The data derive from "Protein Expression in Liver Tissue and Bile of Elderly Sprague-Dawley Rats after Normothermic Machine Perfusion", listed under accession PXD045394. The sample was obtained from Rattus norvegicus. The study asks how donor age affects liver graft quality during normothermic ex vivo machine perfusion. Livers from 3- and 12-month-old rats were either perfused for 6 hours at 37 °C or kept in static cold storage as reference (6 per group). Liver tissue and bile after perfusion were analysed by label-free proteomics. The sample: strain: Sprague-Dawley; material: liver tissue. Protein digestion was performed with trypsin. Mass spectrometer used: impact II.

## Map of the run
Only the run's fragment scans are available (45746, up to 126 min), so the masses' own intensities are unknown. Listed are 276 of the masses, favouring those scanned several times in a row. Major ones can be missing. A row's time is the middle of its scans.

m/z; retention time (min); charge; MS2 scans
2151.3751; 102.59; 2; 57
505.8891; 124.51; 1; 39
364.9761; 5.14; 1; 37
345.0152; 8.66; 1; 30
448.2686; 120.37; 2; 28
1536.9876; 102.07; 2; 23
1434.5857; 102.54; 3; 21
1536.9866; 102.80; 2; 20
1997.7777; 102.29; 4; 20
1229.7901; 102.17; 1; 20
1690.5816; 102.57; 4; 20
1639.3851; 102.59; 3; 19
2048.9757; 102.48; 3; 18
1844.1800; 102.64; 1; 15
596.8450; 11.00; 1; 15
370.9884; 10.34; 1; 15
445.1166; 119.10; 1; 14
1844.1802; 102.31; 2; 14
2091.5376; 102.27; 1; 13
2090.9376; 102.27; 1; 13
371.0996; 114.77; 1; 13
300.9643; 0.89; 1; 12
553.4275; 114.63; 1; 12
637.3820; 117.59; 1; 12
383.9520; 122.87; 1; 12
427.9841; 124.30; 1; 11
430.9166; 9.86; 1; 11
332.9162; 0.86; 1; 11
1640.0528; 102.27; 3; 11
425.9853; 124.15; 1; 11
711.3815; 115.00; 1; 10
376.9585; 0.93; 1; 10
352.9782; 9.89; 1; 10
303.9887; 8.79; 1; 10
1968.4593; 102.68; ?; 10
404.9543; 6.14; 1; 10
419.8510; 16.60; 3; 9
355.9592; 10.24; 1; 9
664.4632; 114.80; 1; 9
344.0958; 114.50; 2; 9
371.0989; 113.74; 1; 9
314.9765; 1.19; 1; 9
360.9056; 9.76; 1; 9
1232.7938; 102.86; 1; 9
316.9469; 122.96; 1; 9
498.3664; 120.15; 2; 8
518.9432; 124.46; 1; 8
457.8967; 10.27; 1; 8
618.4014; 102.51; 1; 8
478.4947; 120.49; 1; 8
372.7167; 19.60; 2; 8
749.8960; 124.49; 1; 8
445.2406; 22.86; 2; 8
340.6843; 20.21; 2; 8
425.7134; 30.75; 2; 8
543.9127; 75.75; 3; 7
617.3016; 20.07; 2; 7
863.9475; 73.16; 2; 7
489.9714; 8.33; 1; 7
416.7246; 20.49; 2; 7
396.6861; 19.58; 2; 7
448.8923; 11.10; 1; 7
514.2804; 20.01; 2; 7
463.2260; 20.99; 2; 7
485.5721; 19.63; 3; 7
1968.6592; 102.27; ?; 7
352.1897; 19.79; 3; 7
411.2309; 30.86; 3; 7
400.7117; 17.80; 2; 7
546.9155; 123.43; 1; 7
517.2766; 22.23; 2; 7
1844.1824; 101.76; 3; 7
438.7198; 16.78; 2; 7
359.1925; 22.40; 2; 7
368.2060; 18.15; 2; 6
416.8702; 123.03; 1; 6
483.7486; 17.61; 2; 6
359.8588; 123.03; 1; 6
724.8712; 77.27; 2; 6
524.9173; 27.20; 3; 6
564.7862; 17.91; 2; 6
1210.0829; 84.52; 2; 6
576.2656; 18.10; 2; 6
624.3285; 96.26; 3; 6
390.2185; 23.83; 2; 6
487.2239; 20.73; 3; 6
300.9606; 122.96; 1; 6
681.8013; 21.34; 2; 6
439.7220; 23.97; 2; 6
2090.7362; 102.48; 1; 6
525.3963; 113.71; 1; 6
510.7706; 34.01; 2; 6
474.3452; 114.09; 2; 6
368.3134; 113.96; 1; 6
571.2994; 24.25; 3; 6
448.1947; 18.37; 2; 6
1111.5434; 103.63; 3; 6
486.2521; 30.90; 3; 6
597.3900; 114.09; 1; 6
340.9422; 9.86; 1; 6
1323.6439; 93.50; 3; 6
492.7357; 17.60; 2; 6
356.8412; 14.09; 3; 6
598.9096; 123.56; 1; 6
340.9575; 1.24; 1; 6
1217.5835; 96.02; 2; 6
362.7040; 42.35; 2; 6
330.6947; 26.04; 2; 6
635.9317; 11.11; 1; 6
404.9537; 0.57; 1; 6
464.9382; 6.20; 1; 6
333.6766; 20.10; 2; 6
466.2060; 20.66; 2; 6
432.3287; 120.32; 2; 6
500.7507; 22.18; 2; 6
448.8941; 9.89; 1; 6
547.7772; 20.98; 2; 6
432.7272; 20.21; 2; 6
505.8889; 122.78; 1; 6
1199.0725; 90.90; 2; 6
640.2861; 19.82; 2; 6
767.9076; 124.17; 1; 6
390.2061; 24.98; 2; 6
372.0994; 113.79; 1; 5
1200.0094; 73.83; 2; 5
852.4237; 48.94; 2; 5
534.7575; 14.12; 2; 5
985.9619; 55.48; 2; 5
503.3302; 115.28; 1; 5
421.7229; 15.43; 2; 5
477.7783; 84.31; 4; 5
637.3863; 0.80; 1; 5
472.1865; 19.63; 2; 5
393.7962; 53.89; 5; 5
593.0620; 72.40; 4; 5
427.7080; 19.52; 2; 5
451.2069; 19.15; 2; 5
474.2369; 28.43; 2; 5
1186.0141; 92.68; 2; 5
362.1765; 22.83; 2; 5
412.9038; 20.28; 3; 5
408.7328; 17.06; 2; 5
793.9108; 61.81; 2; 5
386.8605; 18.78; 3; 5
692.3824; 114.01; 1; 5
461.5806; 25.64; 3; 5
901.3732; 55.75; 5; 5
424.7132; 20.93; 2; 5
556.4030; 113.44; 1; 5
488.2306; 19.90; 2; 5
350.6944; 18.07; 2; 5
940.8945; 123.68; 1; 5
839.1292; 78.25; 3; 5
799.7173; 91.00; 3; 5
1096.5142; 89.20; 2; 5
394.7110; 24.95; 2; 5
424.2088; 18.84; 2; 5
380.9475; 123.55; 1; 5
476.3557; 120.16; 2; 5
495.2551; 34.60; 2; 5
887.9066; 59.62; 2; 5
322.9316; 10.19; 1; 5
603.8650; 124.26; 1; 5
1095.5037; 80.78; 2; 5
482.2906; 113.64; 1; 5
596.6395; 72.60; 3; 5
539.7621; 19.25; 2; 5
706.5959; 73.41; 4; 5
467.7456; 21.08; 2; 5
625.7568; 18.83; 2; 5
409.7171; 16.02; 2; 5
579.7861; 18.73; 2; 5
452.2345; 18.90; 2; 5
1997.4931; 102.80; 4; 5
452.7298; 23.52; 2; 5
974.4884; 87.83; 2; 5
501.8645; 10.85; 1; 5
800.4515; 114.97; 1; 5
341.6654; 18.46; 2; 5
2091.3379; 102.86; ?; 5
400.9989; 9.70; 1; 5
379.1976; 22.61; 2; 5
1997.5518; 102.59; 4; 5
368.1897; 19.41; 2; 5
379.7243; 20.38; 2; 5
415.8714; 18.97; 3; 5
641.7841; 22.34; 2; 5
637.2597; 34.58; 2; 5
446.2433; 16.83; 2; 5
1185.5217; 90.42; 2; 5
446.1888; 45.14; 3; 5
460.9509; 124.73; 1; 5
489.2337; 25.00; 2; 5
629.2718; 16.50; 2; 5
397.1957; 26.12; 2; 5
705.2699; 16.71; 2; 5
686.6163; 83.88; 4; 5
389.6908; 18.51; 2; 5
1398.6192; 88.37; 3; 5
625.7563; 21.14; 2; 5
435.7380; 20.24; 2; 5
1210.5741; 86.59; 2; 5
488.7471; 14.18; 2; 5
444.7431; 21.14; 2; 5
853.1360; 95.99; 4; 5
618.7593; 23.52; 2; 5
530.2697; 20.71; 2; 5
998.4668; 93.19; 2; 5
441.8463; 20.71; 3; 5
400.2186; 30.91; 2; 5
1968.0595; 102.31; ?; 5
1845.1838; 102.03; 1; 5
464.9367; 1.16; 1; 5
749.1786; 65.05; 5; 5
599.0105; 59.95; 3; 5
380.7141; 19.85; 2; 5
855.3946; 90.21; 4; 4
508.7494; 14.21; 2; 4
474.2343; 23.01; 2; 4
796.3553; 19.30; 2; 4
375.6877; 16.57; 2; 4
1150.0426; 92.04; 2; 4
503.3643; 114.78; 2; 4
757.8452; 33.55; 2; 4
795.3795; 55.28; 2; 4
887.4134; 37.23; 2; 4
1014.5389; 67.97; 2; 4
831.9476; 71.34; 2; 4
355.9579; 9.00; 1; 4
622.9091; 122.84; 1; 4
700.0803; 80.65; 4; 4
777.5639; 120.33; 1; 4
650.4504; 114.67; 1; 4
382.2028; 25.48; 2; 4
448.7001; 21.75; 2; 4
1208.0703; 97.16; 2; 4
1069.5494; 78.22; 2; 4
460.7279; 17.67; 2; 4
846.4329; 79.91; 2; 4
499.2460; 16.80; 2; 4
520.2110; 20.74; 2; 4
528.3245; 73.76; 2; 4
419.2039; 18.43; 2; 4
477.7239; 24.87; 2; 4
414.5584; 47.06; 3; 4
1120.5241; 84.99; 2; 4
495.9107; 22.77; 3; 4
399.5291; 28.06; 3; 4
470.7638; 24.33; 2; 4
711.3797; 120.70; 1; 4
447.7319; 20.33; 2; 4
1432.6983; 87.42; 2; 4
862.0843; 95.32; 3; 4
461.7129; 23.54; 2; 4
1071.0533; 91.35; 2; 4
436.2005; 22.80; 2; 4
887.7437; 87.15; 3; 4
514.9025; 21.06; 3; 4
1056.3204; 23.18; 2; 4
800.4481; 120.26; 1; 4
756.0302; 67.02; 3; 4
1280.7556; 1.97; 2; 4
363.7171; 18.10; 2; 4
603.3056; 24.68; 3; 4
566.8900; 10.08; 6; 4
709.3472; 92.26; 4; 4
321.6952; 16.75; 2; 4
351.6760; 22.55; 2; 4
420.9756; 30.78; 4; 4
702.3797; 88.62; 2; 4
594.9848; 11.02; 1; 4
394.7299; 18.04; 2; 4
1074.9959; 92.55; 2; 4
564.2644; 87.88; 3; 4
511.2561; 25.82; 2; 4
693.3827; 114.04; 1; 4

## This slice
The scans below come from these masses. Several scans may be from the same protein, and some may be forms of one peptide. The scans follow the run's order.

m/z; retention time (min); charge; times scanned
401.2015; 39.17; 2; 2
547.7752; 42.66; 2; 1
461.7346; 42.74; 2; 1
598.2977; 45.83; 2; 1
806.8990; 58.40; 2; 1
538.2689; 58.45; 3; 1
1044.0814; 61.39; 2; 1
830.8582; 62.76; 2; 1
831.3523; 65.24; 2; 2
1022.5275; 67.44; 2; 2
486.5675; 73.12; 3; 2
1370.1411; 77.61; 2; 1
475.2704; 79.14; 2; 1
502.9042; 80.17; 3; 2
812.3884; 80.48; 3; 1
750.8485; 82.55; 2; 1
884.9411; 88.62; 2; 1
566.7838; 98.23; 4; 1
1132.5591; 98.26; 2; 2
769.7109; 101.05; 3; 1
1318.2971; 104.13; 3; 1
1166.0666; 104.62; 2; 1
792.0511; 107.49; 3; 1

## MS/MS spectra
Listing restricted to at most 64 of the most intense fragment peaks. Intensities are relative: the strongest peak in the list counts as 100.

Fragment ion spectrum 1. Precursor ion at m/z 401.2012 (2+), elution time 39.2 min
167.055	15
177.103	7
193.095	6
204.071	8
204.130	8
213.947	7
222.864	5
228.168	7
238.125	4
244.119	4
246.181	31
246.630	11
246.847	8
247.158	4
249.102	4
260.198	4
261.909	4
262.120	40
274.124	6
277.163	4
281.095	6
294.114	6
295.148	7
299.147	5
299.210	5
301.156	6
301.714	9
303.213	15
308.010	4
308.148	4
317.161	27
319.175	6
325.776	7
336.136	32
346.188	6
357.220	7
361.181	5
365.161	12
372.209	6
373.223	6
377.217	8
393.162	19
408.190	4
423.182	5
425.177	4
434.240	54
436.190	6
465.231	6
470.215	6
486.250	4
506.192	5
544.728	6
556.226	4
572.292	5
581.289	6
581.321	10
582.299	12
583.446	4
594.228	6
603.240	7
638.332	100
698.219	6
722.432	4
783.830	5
Sequence: YGFGMVK
Confidence: 95%
Source protein: Non-selective voltage-gated ion channel VDAC3 (Vdac3, Q9R1Z0)
Peaks accounted for:
193.095: a2
228.168: y2-18
246.181: y2
262.120: internal-GFG
336.136: internal-FGM
377.217: y3
425.177: b4
434.240: y4
556.226: b5
581.321: y5
638.332: y6

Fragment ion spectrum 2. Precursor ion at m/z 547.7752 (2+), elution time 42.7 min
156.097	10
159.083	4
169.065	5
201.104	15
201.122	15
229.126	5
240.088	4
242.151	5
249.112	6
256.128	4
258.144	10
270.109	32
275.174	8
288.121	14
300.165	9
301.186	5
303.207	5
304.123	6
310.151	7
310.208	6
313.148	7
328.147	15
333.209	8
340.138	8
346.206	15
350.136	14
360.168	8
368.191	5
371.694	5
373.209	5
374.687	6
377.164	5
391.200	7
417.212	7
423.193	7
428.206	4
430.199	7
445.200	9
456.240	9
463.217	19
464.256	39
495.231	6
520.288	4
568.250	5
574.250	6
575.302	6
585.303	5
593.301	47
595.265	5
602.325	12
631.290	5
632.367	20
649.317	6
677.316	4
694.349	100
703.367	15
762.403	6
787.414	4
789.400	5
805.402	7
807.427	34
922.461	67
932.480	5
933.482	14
Sequence: ATDLTEFAAR
Confidence: 99%
Source protein: 3-ketoacyl-CoA thiolase, mitochondrial (Acaa2, P13437)
Peaks accounted for:
229.126: y2-17
270.109: b3-18
288.121: b3
300.165: y3-17
464.256: y4
575.302: y5-18
593.301: y5
631.290: b6
677.316: y6-17
694.349: y6
807.427: y7
922.461: y8

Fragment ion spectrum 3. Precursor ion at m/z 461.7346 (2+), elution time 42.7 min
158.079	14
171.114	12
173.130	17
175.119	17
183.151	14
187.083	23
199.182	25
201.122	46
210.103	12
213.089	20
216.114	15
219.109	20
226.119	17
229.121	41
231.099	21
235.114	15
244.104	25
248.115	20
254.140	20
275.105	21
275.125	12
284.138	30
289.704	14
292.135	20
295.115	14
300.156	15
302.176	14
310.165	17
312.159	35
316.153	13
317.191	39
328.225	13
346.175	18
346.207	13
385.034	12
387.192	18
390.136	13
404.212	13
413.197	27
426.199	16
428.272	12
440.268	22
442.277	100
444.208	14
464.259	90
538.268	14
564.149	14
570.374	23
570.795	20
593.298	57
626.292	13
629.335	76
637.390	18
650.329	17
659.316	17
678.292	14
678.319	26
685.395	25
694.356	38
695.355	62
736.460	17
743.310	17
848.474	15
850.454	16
Compared with scan 2, the neutral mass is about 172.08 Da lighter. Recurring here: that scan's y4, y5 and y6.
Sequence: DLTEFAAR
Confidence: 99%
Source protein: 3-ketoacyl-CoA thiolase, mitochondrial (Acaa2, P13437)
Peaks accounted for:
175.119: y1
201.122: a2
229.121: b2
302.176: a3
312.159: b3-18
317.191: y3
464.259: y4
593.298: y5
659.316: b6-18
694.356: y6

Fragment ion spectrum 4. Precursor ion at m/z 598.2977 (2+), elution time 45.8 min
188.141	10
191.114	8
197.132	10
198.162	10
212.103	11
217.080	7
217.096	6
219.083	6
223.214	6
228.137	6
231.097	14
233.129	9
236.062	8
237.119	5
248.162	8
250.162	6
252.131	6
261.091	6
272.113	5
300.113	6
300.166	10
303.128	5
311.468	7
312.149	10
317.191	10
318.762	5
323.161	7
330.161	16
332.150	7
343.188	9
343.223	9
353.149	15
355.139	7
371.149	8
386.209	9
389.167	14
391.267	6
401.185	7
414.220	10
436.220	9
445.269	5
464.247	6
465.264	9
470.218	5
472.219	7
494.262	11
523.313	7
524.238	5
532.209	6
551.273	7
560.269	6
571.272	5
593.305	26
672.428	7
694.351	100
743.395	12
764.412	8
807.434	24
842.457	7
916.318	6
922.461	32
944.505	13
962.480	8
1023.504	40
Against scan 2, this peptide measures about 101.04 Da heavier. Recurring here: scan 2's y5, y6, y7 and y8. Shifted by that mass: scan 2's b3 to 389.167 (b4 here).
Sequence: TATDLTEFAAR
Confidence: 99%
Source protein: 3-ketoacyl-CoA thiolase, mitochondrial (Acaa2, P13437)
Peaks accounted for:
300.166: y3-17
317.191: y3
389.167: b4
593.305: y5
694.351: y6
807.434: y7
922.461: y8
1023.504: y9

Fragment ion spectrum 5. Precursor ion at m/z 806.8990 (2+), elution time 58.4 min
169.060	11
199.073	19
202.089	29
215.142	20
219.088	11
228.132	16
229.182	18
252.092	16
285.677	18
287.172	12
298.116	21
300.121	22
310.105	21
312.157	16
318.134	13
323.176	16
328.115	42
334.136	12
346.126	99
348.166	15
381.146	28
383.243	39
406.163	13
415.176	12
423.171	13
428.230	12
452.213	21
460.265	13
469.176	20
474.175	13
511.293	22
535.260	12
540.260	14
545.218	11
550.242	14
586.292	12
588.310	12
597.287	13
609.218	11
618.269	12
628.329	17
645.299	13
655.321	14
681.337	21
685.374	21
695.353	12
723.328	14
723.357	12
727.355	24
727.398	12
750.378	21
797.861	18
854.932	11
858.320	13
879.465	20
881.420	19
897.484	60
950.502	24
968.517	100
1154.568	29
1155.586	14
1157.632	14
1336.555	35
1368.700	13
Sequence: EDTLWAGLTDQHVK
Confidence: 55%
Source protein: 3-ketoacyl-CoA thiolase, mitochondrial (Acaa2, P13437), if the peptide is right
Peaks accounted for:
318.134: a3
328.115: b3-18
346.126: b3
383.243: y3
428.230: internal-LWAG
511.293: y4
645.299: b5
879.465: y8-18
897.484: y8
950.502: y9-18
968.517: y9
1368.700: y12

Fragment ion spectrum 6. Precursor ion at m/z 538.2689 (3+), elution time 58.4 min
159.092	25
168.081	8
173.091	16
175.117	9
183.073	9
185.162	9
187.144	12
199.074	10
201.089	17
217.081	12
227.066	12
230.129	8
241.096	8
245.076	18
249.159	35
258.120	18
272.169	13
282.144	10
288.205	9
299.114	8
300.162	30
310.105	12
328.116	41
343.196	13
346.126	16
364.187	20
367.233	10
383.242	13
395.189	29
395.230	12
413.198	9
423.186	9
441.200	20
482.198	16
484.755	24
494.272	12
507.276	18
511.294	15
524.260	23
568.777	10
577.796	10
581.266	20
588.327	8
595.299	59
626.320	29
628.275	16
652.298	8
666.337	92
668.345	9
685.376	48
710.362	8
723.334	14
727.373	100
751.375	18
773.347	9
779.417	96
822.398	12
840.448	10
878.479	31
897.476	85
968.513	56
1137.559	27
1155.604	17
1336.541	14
Sequence: EDTLWAGLTDQHVK
Confidence: 99%
Source protein: 3-ketoacyl-CoA thiolase, mitochondrial (Acaa2, P13437)
Peaks accounted for:
159.092: imm. W
217.081: a2
227.066: b2-18
245.076: b2
328.116: b3-18
343.196: internal-AGLT
346.126: b3
364.187: y6^2
383.242: y3
441.200: b4-18
482.198: internal-TDQH
484.755: y9^2
494.272: y4-17
511.294: y4
577.796: y10^2
626.320: y5
727.373: y6
773.347: b7
840.448: y7
897.476: y8
968.513: y9
1137.559: y10-17

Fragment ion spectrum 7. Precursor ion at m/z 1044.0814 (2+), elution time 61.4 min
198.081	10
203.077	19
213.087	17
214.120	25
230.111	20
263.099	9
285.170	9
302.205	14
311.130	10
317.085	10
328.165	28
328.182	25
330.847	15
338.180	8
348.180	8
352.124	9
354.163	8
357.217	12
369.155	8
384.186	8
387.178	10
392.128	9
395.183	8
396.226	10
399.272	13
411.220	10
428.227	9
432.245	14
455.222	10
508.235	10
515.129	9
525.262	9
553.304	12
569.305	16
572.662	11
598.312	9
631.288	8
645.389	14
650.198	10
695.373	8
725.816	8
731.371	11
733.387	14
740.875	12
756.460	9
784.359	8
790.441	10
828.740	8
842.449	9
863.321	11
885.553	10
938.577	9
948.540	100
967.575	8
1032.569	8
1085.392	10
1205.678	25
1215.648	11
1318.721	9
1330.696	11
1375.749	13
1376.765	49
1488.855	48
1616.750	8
Sequence: VNNASLIGLGYTQSLRPGVK
Confidence: 90%
Source protein: Non-selective voltage-gated ion channel VDAC3 (Vdac3, Q9R1Z0)
Peaks accounted for:
214.120: b2
311.130: b3-17
328.165: b3
695.373: b7-17
756.460: y7
967.575: y9-18
1205.678: y11
1375.749: y13
1488.855: y14

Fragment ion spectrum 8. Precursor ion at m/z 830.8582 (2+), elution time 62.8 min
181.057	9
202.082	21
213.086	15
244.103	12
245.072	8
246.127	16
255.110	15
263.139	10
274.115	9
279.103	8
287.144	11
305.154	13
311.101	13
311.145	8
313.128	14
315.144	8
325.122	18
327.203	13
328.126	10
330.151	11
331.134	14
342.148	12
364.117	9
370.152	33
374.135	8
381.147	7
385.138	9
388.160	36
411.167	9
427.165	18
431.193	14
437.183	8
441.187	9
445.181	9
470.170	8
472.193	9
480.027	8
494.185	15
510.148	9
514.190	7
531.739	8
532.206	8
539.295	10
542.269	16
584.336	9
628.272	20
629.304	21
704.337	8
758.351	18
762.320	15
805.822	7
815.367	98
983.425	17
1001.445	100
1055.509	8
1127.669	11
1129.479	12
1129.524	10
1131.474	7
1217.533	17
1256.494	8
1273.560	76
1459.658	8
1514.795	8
Sequence: NSWGSQWGESGYFR
Confidence: 99%
Source protein: Dipeptidyl peptidase 1 (Ctsc, P80067)
Peaks accounted for:
202.082: b2
315.144: internal-QW
370.152: b3-18
388.160: b3
427.165: b4-18
445.181: b4
532.206: b5
542.269: y4
628.272: y11-18^2
629.304: y5
758.351: y6
815.367: y7
983.425: y8-18
1001.445: y8
1129.524: y9
1273.560: y11
1459.658: y12

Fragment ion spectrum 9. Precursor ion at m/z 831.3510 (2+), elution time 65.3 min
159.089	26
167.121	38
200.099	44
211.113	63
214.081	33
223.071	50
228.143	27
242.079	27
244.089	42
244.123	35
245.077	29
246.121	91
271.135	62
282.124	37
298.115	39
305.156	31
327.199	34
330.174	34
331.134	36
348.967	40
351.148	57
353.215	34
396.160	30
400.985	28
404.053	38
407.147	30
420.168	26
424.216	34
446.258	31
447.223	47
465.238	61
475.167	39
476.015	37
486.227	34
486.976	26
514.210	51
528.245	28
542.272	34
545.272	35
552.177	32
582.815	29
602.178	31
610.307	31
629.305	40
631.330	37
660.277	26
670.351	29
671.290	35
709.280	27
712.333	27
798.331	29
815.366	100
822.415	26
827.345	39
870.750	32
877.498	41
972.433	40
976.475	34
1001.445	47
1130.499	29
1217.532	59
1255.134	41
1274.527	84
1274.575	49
Compared with scan 8, the neutral mass is about 0.99 Da heavier. The peaks in common include scan 8's y4, y5, y7 and y8. Shifted by that mass: that scan's y9 to 1130.499, y11 to 1274.527.
Sequence: NSWGSQ[+0.9840]WGESGYFR
Confidence: 99%
Source protein: Dipeptidyl peptidase 1 (Ctsc, P80067)
Peaks accounted for:
159.089: imm. W
305.156: y2-17
514.210: b5-18
542.272: y4
629.305: y5
798.331: y7-17
815.366: y7
1001.445: y8
1130.499: y9
1217.532: y10
1274.527: y11

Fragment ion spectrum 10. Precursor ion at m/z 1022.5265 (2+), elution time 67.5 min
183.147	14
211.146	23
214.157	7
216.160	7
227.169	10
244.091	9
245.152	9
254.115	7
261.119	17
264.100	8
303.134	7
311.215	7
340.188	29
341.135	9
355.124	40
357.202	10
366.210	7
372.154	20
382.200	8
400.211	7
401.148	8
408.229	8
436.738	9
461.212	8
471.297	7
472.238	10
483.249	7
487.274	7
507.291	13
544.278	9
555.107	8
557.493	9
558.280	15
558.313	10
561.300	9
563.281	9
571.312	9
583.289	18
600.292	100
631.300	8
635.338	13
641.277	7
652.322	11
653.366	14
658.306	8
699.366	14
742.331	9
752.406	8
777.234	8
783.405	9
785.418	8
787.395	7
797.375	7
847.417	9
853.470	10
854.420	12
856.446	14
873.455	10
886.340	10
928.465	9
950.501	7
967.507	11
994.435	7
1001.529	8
Sequence: IQASVATNSIASTTVPLENQ
Confidence: 90%
Source protein: Apolipoprotein E (Apoe, P02650)
Peaks accounted for:
214.157: a2
244.091: y2-17
261.119: y2
340.188: internal-PLE
372.154: y3-18
400.211: b4
600.292: y5
653.366: b7-18
699.366: y6
785.418: b8
854.420: b9-18
967.507: b10-18

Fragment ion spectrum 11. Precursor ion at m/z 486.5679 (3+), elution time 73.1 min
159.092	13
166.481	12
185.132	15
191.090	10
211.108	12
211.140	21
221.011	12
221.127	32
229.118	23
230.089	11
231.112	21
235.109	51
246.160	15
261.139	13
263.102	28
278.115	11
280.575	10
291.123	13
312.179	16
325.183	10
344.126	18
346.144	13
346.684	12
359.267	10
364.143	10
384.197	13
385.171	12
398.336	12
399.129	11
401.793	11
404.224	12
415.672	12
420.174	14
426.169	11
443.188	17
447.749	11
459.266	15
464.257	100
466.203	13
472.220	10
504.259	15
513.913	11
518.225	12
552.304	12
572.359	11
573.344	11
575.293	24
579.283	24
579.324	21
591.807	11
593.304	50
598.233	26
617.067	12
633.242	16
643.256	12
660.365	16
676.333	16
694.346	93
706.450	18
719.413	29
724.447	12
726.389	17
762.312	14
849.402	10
Against scan 2, the neutral mass is about 363.15 Da heavier. The peaks in common include scan 2's y4, y5 and y6.
Sequence: DFTATDLTEFAAR
Confidence: 99%
Source protein: 3-ketoacyl-CoA thiolase, mitochondrial (Acaa2, P13437)
Peaks accounted for:
235.109: a2
246.160: y2
263.102: b2
346.144: b3-18
404.224: y7^2
464.257: y4
518.225: b5-18
575.293: y5-18
593.304: y5
633.242: b6-18
676.333: y6-18
694.346: y6

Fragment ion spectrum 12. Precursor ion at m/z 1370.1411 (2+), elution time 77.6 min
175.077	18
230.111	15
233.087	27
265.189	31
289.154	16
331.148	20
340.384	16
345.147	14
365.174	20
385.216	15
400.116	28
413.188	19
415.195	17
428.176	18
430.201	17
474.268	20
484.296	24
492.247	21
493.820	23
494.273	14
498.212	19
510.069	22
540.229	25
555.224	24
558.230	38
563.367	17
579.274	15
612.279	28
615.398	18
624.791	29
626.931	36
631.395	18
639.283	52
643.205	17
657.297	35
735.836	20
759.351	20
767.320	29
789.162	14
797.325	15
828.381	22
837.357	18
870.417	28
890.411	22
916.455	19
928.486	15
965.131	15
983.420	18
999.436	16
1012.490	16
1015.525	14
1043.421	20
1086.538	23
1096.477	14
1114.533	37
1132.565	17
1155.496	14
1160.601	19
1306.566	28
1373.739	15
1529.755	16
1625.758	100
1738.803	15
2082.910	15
Sequence: EGELEVTDQLPGQSDQPWEQALNR
Confidence: 45%
Source protein: Apolipoprotein E (Apoe, P02650), if the peptide is right
Peaks accounted for:
289.154: y2
385.216: y3-17
428.176: internal-SDQP
540.229: b5-18
558.230: b5
639.283: b6-18
657.297: b6
916.455: y7
983.420: b9-18
1114.533: b10
1625.758: y14
1738.803: y15

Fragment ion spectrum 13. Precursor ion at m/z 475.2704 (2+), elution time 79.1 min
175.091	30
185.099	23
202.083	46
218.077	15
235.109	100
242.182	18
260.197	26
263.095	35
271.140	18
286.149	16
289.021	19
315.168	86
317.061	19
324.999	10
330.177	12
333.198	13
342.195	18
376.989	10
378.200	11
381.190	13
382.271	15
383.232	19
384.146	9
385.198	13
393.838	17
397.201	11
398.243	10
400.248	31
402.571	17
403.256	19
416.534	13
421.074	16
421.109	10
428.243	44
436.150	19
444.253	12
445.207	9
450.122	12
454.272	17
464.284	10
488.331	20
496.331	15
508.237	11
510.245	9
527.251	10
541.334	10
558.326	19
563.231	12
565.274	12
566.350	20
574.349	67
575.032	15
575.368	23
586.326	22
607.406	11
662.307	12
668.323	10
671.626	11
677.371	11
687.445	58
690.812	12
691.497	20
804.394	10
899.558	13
Sequence: none found

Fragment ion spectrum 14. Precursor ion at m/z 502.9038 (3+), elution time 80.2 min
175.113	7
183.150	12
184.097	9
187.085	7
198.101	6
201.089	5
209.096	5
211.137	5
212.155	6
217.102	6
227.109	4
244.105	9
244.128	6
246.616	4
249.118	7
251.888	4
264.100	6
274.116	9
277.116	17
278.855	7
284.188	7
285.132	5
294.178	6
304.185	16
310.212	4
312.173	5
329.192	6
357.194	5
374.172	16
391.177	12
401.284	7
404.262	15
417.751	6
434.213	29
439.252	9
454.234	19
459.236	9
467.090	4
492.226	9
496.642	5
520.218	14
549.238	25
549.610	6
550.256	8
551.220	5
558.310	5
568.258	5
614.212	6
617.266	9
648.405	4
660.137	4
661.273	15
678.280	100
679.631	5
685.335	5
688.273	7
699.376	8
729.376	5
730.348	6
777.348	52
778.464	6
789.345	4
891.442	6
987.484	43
Sequence: GWFEPLVEDMQR
Confidence: 99%
Source protein: Apolipoprotein E (Apoe, P02650)
Peaks accounted for:
209.096: y3-17^2
244.105: b2
277.116: internal-FE
310.212: internal-PLV
434.213: y3
439.252: internal-EPLV
520.218: b4
549.238: y4
550.256: y9-17^2
617.266: b5
678.280: y5
730.348: b6
777.348: y6
987.484: y8

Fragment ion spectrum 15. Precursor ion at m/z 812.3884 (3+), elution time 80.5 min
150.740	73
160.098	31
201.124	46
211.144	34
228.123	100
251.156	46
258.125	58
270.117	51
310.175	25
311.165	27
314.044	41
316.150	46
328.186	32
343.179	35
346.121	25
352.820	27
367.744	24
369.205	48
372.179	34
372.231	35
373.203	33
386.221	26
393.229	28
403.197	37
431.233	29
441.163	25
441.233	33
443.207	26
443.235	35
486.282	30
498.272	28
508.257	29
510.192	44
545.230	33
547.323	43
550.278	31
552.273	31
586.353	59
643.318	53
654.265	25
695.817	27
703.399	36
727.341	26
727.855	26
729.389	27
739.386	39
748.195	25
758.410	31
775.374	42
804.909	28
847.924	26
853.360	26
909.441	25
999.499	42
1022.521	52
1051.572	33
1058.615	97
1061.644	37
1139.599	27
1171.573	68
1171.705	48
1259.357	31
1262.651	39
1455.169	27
Sequence: no confident match

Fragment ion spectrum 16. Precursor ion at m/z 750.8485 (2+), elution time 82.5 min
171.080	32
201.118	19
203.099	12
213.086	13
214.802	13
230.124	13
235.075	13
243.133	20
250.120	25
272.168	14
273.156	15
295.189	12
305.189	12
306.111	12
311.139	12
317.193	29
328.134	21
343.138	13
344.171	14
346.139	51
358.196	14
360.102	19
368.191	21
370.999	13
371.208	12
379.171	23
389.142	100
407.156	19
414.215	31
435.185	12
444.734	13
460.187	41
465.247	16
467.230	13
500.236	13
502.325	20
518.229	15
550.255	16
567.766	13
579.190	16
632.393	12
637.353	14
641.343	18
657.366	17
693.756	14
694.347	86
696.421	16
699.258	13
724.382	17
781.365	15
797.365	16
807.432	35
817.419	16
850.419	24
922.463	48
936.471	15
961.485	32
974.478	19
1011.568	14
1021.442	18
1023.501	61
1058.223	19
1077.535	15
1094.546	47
Compared with scan 4, the neutral mass is about 305.10 Da heavier. Shared peaks include scan 4's y3, y6, y7, y8 and y9.
Sequence: [+43.0058]-DFTATDLTEFAAR
Confidence: 85%
Source protein: 3-ketoacyl-CoA thiolase, mitochondrial (Acaa2, P13437)
Peaks accounted for:
306.111: b2
317.193: y3
389.142: b3-18
407.156: b3
460.187: b4-18
694.347: y6
807.432: y7
922.463: y8
1023.501: y9
1077.535: y10-17
1094.546: y10

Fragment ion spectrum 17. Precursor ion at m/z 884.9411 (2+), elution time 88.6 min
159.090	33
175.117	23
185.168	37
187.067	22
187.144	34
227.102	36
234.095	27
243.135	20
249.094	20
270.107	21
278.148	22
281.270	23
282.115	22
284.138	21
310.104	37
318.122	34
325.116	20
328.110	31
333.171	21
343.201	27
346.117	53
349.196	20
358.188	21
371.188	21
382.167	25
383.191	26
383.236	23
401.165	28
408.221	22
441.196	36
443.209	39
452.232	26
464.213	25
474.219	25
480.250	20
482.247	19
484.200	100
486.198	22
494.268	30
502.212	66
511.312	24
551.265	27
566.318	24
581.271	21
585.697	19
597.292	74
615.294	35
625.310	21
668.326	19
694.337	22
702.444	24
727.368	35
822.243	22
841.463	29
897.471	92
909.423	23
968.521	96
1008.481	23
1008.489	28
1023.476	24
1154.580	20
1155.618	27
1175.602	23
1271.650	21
Compared with scan 6, this peptide measures about 156.08 Da heavier. The peaks in common include that scan's y3, y6, y8 and y9. Shifted by that mass: scan 6's b2 to 401.165 (b3 here), b3 to 502.212 (b4 here).
Sequence: [+43.0058]-LEDTLWAGLTDQHVK
Confidence: 90%
Source protein: 3-ketoacyl-CoA thiolase, mitochondrial (Acaa2, P13437)
Peaks accounted for:
159.090: imm. W
383.236: y3
401.165: b3
474.219: a4
484.200: b4-18
494.268: y4-17
502.212: b4
597.292: b5-18
615.294: b5
727.368: y6
897.471: y8
968.521: y9
1154.580: y10

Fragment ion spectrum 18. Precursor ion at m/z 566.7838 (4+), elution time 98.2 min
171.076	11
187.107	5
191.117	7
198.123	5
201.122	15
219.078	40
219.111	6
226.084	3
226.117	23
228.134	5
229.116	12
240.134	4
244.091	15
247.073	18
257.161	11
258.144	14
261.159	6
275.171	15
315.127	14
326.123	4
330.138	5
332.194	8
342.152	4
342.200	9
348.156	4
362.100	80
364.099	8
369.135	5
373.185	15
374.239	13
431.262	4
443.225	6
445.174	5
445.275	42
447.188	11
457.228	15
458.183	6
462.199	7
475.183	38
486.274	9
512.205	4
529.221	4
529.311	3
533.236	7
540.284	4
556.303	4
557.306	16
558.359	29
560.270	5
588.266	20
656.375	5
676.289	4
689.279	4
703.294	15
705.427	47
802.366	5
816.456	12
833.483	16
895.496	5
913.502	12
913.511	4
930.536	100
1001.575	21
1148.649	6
Sequence: DMDLIDVNEAFAPQFLAVQK
Confidence: 99%
Source protein: 3-ketoacyl-CoA thiolase, mitochondrial (Acaa2, P13437)
Peaks accounted for:
191.117: internal-AF-28
198.123: internal-PQ-28
201.122: internal-DL-28
219.078: a2
219.111: internal-AF
226.117: internal-PQ
228.134: internal-VQ
229.116: internal-DL
244.091: internal-NE
247.073: b2
257.161: y2-18
258.144: y2-17
261.159: internal-FL
275.171: y2
315.127: internal-NEA
332.194: internal-FLA
342.200: internal-DLI
348.156: internal-EAF
362.100: b3
373.185: internal-PQF
374.239: y3
431.262: internal-FLAV
445.275: y4
447.188: a4
457.228: internal-DLID
458.183: internal-DVNE
462.199: internal-NEAF
475.183: b4
557.306: internal-PQFLA
558.359: y5
560.270: a5
588.266: b5
656.375: internal-PQFLAV
703.294: b6
705.427: y6
802.366: b7
816.456: y7-17
833.483: y7
913.511: y8-17
930.536: y8
1001.575: y9
1148.649: y10

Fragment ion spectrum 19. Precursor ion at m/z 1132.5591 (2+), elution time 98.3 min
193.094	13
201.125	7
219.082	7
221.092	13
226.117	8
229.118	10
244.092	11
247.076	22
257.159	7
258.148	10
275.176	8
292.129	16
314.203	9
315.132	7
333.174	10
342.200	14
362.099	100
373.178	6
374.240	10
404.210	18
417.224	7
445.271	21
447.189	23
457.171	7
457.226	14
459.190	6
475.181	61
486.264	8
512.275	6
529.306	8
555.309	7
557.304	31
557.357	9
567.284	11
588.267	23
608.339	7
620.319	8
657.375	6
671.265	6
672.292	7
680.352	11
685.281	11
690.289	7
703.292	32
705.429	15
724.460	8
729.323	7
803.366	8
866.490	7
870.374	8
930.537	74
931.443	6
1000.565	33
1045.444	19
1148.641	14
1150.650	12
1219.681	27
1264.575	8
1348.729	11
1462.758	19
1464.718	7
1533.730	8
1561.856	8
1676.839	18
The same neutral mass as scan 18, in a different charge state and at about the same time. The peaks in common include scan 18's b5, b6, y2, y3, y4, y6, y8 and y10.
Sequence: DMDLIDVNEAFAPQFLAVQK
Confidence: 99%
Source protein: 3-ketoacyl-CoA thiolase, mitochondrial (Acaa2, P13437)
Peaks accounted for:
219.082: a2
226.117: internal-PQ
229.118: internal-DL
244.092: internal-NE
247.076: b2
257.159: y2-18
258.148: y2-17
275.176: y2
342.200: internal-DLI
362.099: b3
374.240: y3
445.271: y4
447.189: a4
457.171: b4-18
457.226: internal-DLID
475.181: b4
557.304: internal-PQFLA
588.267: b5
685.281: b6-18
703.292: b6
705.429: y6
930.537: y8
1045.444: b9
1148.641: y10
1219.681: y11
1348.729: y12
1462.758: y13
1561.856: y14
1676.839: y15

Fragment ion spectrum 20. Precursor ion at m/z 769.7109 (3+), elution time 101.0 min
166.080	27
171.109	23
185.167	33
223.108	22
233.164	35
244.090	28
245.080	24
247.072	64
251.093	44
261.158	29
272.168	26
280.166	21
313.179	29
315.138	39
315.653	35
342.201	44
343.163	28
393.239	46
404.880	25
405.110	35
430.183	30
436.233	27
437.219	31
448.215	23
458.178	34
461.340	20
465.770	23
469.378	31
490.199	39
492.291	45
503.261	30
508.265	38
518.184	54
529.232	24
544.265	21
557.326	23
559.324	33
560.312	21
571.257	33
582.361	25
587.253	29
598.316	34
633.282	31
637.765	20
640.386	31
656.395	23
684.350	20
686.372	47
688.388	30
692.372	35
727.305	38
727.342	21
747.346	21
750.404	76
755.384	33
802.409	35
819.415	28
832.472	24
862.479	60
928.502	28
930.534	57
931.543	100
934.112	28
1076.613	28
Sequence: unassigned

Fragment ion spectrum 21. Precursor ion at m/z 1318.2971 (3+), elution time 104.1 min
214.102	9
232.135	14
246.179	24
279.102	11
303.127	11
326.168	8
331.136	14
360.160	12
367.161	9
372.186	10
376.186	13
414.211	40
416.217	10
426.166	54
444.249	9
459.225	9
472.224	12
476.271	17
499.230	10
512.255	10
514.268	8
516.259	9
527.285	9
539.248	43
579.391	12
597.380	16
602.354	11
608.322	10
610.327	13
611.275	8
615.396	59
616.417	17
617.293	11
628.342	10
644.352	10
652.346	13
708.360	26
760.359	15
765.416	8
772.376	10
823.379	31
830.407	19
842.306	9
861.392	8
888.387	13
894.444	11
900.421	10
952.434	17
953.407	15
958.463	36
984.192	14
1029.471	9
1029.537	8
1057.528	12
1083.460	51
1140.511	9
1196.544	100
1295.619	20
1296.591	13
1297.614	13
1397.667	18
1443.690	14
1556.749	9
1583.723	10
Sequence: WVQTLSDQVQEELQSSQVTQELTVLMEDTMTEVK
Confidence: 90%
Source protein: Apolipoprotein E (Apoe, P02650)
Peaks accounted for:
246.179: y2
303.127: internal-QSS
414.211: b3
476.271: y4
610.327: b5-18
628.342: b5
708.360: y6
823.379: y7
830.407: b7
952.434: y8
958.463: b8
1029.537: a9
1057.528: b9
1083.460: y9
1196.544: y10
1295.619: y11
1297.614: b11-17
1443.690: b12
1556.749: b13

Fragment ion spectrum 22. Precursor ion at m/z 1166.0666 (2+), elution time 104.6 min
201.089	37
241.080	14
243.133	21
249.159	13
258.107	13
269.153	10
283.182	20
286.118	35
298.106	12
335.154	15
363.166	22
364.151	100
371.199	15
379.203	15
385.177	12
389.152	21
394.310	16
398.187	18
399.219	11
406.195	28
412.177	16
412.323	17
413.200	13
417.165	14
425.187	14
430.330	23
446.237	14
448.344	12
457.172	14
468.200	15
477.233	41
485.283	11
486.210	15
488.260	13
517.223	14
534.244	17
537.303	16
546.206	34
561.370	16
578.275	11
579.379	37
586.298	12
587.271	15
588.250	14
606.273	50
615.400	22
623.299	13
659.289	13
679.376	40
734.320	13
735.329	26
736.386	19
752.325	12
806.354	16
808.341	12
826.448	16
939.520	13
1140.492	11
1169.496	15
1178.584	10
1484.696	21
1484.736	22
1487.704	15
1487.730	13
Sequence: AEYLEQLPGMMELFSQFLGK
Confidence: 90%
Source protein: Glutathione S-transferase Mu 4 (Gstm4, Q5BK56)
Peaks accounted for:
201.089: b2
363.166: internal-FSQ
364.151: b3
406.195: internal-EYL
417.165: internal-PGMM
446.237: internal-QFLG
477.233: b4
546.206: internal-PGMME
606.273: b5
659.289: internal-PGMMEL
679.376: y6
826.448: y7
939.520: y8
1484.736: y13
1487.704: b13-18

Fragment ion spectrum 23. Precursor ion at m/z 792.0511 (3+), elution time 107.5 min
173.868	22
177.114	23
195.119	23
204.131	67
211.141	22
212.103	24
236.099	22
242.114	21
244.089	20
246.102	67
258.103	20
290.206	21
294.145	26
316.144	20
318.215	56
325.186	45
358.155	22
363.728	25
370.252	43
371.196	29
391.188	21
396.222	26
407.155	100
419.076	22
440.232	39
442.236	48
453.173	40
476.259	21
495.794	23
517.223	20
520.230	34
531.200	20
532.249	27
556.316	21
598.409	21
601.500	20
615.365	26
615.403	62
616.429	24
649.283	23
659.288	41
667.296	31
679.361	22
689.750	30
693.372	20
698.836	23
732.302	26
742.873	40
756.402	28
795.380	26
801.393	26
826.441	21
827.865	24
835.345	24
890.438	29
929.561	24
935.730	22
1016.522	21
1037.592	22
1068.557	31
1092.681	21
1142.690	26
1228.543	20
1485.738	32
Sequence: [+43.0058]-AEYLEQLPGMMELFSQFLGK
Confidence: 40%
Source protein: Glutathione S-transferase Mu 4 (Gstm4, Q5BK56), if the peptide is right
Peaks accounted for:
204.131: y2
244.089: b2
407.155: b3
649.283: b5
742.873: y13^2
826.441: y7
890.438: b7
1068.557: y9

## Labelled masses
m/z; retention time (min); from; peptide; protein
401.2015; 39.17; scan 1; YGFGMVK; Vdac3
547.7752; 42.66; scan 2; ATDLTEFAAR; Acaa2
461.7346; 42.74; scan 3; DLTEFAAR; Acaa2
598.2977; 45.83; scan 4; TATDLTEFAAR; Acaa2
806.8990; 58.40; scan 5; EDTLWAGLTDQHVK (uncertain); Acaa2, if the peptide is right
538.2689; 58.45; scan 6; EDTLWAGLTDQHVK; Acaa2
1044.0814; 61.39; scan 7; VNNASLIGLGYTQSLRPGVK; Vdac3
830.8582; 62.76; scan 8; NSWGSQWGESGYFR; Ctsc
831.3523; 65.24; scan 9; NSWGSQ[+0.9840]WGESGYFR; Ctsc
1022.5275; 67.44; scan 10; IQASVATNSIASTTVPLENQ; Apoe
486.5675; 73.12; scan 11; DFTATDLTEFAAR; Acaa2
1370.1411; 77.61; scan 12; EGELEVTDQLPGQSDQPWEQALNR (only a guess); Apoe, if the peptide is right
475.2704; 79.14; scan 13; unassigned; -
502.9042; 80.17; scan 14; GWFEPLVEDMQR; Apoe
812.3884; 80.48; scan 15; unassigned; -
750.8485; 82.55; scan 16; [+43.0058]-DFTATDLTEFAAR; Acaa2
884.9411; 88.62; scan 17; [+43.0058]-LEDTLWAGLTDQHVK; Acaa2
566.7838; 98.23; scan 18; DMDLIDVNEAFAPQFLAVQK; Acaa2
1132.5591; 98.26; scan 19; DMDLIDVNEAFAPQFLAVQK; Acaa2
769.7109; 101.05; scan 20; unassigned; -
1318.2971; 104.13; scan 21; WVQTLSDQVQEELQSSQVTQELTVLMEDTMTEVK; Apoe
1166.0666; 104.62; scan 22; AEYLEQLPGMMELFSQFLGK; Gstm4
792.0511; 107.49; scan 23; [+43.0058]-AEYLEQLPGMMELFSQFLGK (only a guess); Gstm4, if the peptide is right

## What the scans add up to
- Scans 1 and 7: 2 peptides of Non-selective voltage-gated ion channel VDAC3 (Vdac3, Q9R1Z0). These scans cover residues 22-28 and 237-256 of its 283 residues.
- Scans 2, 3, 4, 6, 11, 16, 17, 18 and 19: 7 peptides of 3-ketoacyl-CoA thiolase, mitochondrial (Acaa2, P13437). These scans cover residues 26-38, 144-158 and 313-332 of its 397 residues. Scan 5 may belong here too.
- Scans 10, 14 and 21: 3 peptides of Apolipoprotein E (Apoe, P02650). These scans cover residues 49-82, 273-284 and 293-312 of its 312 residues. Scan 12 may belong here too.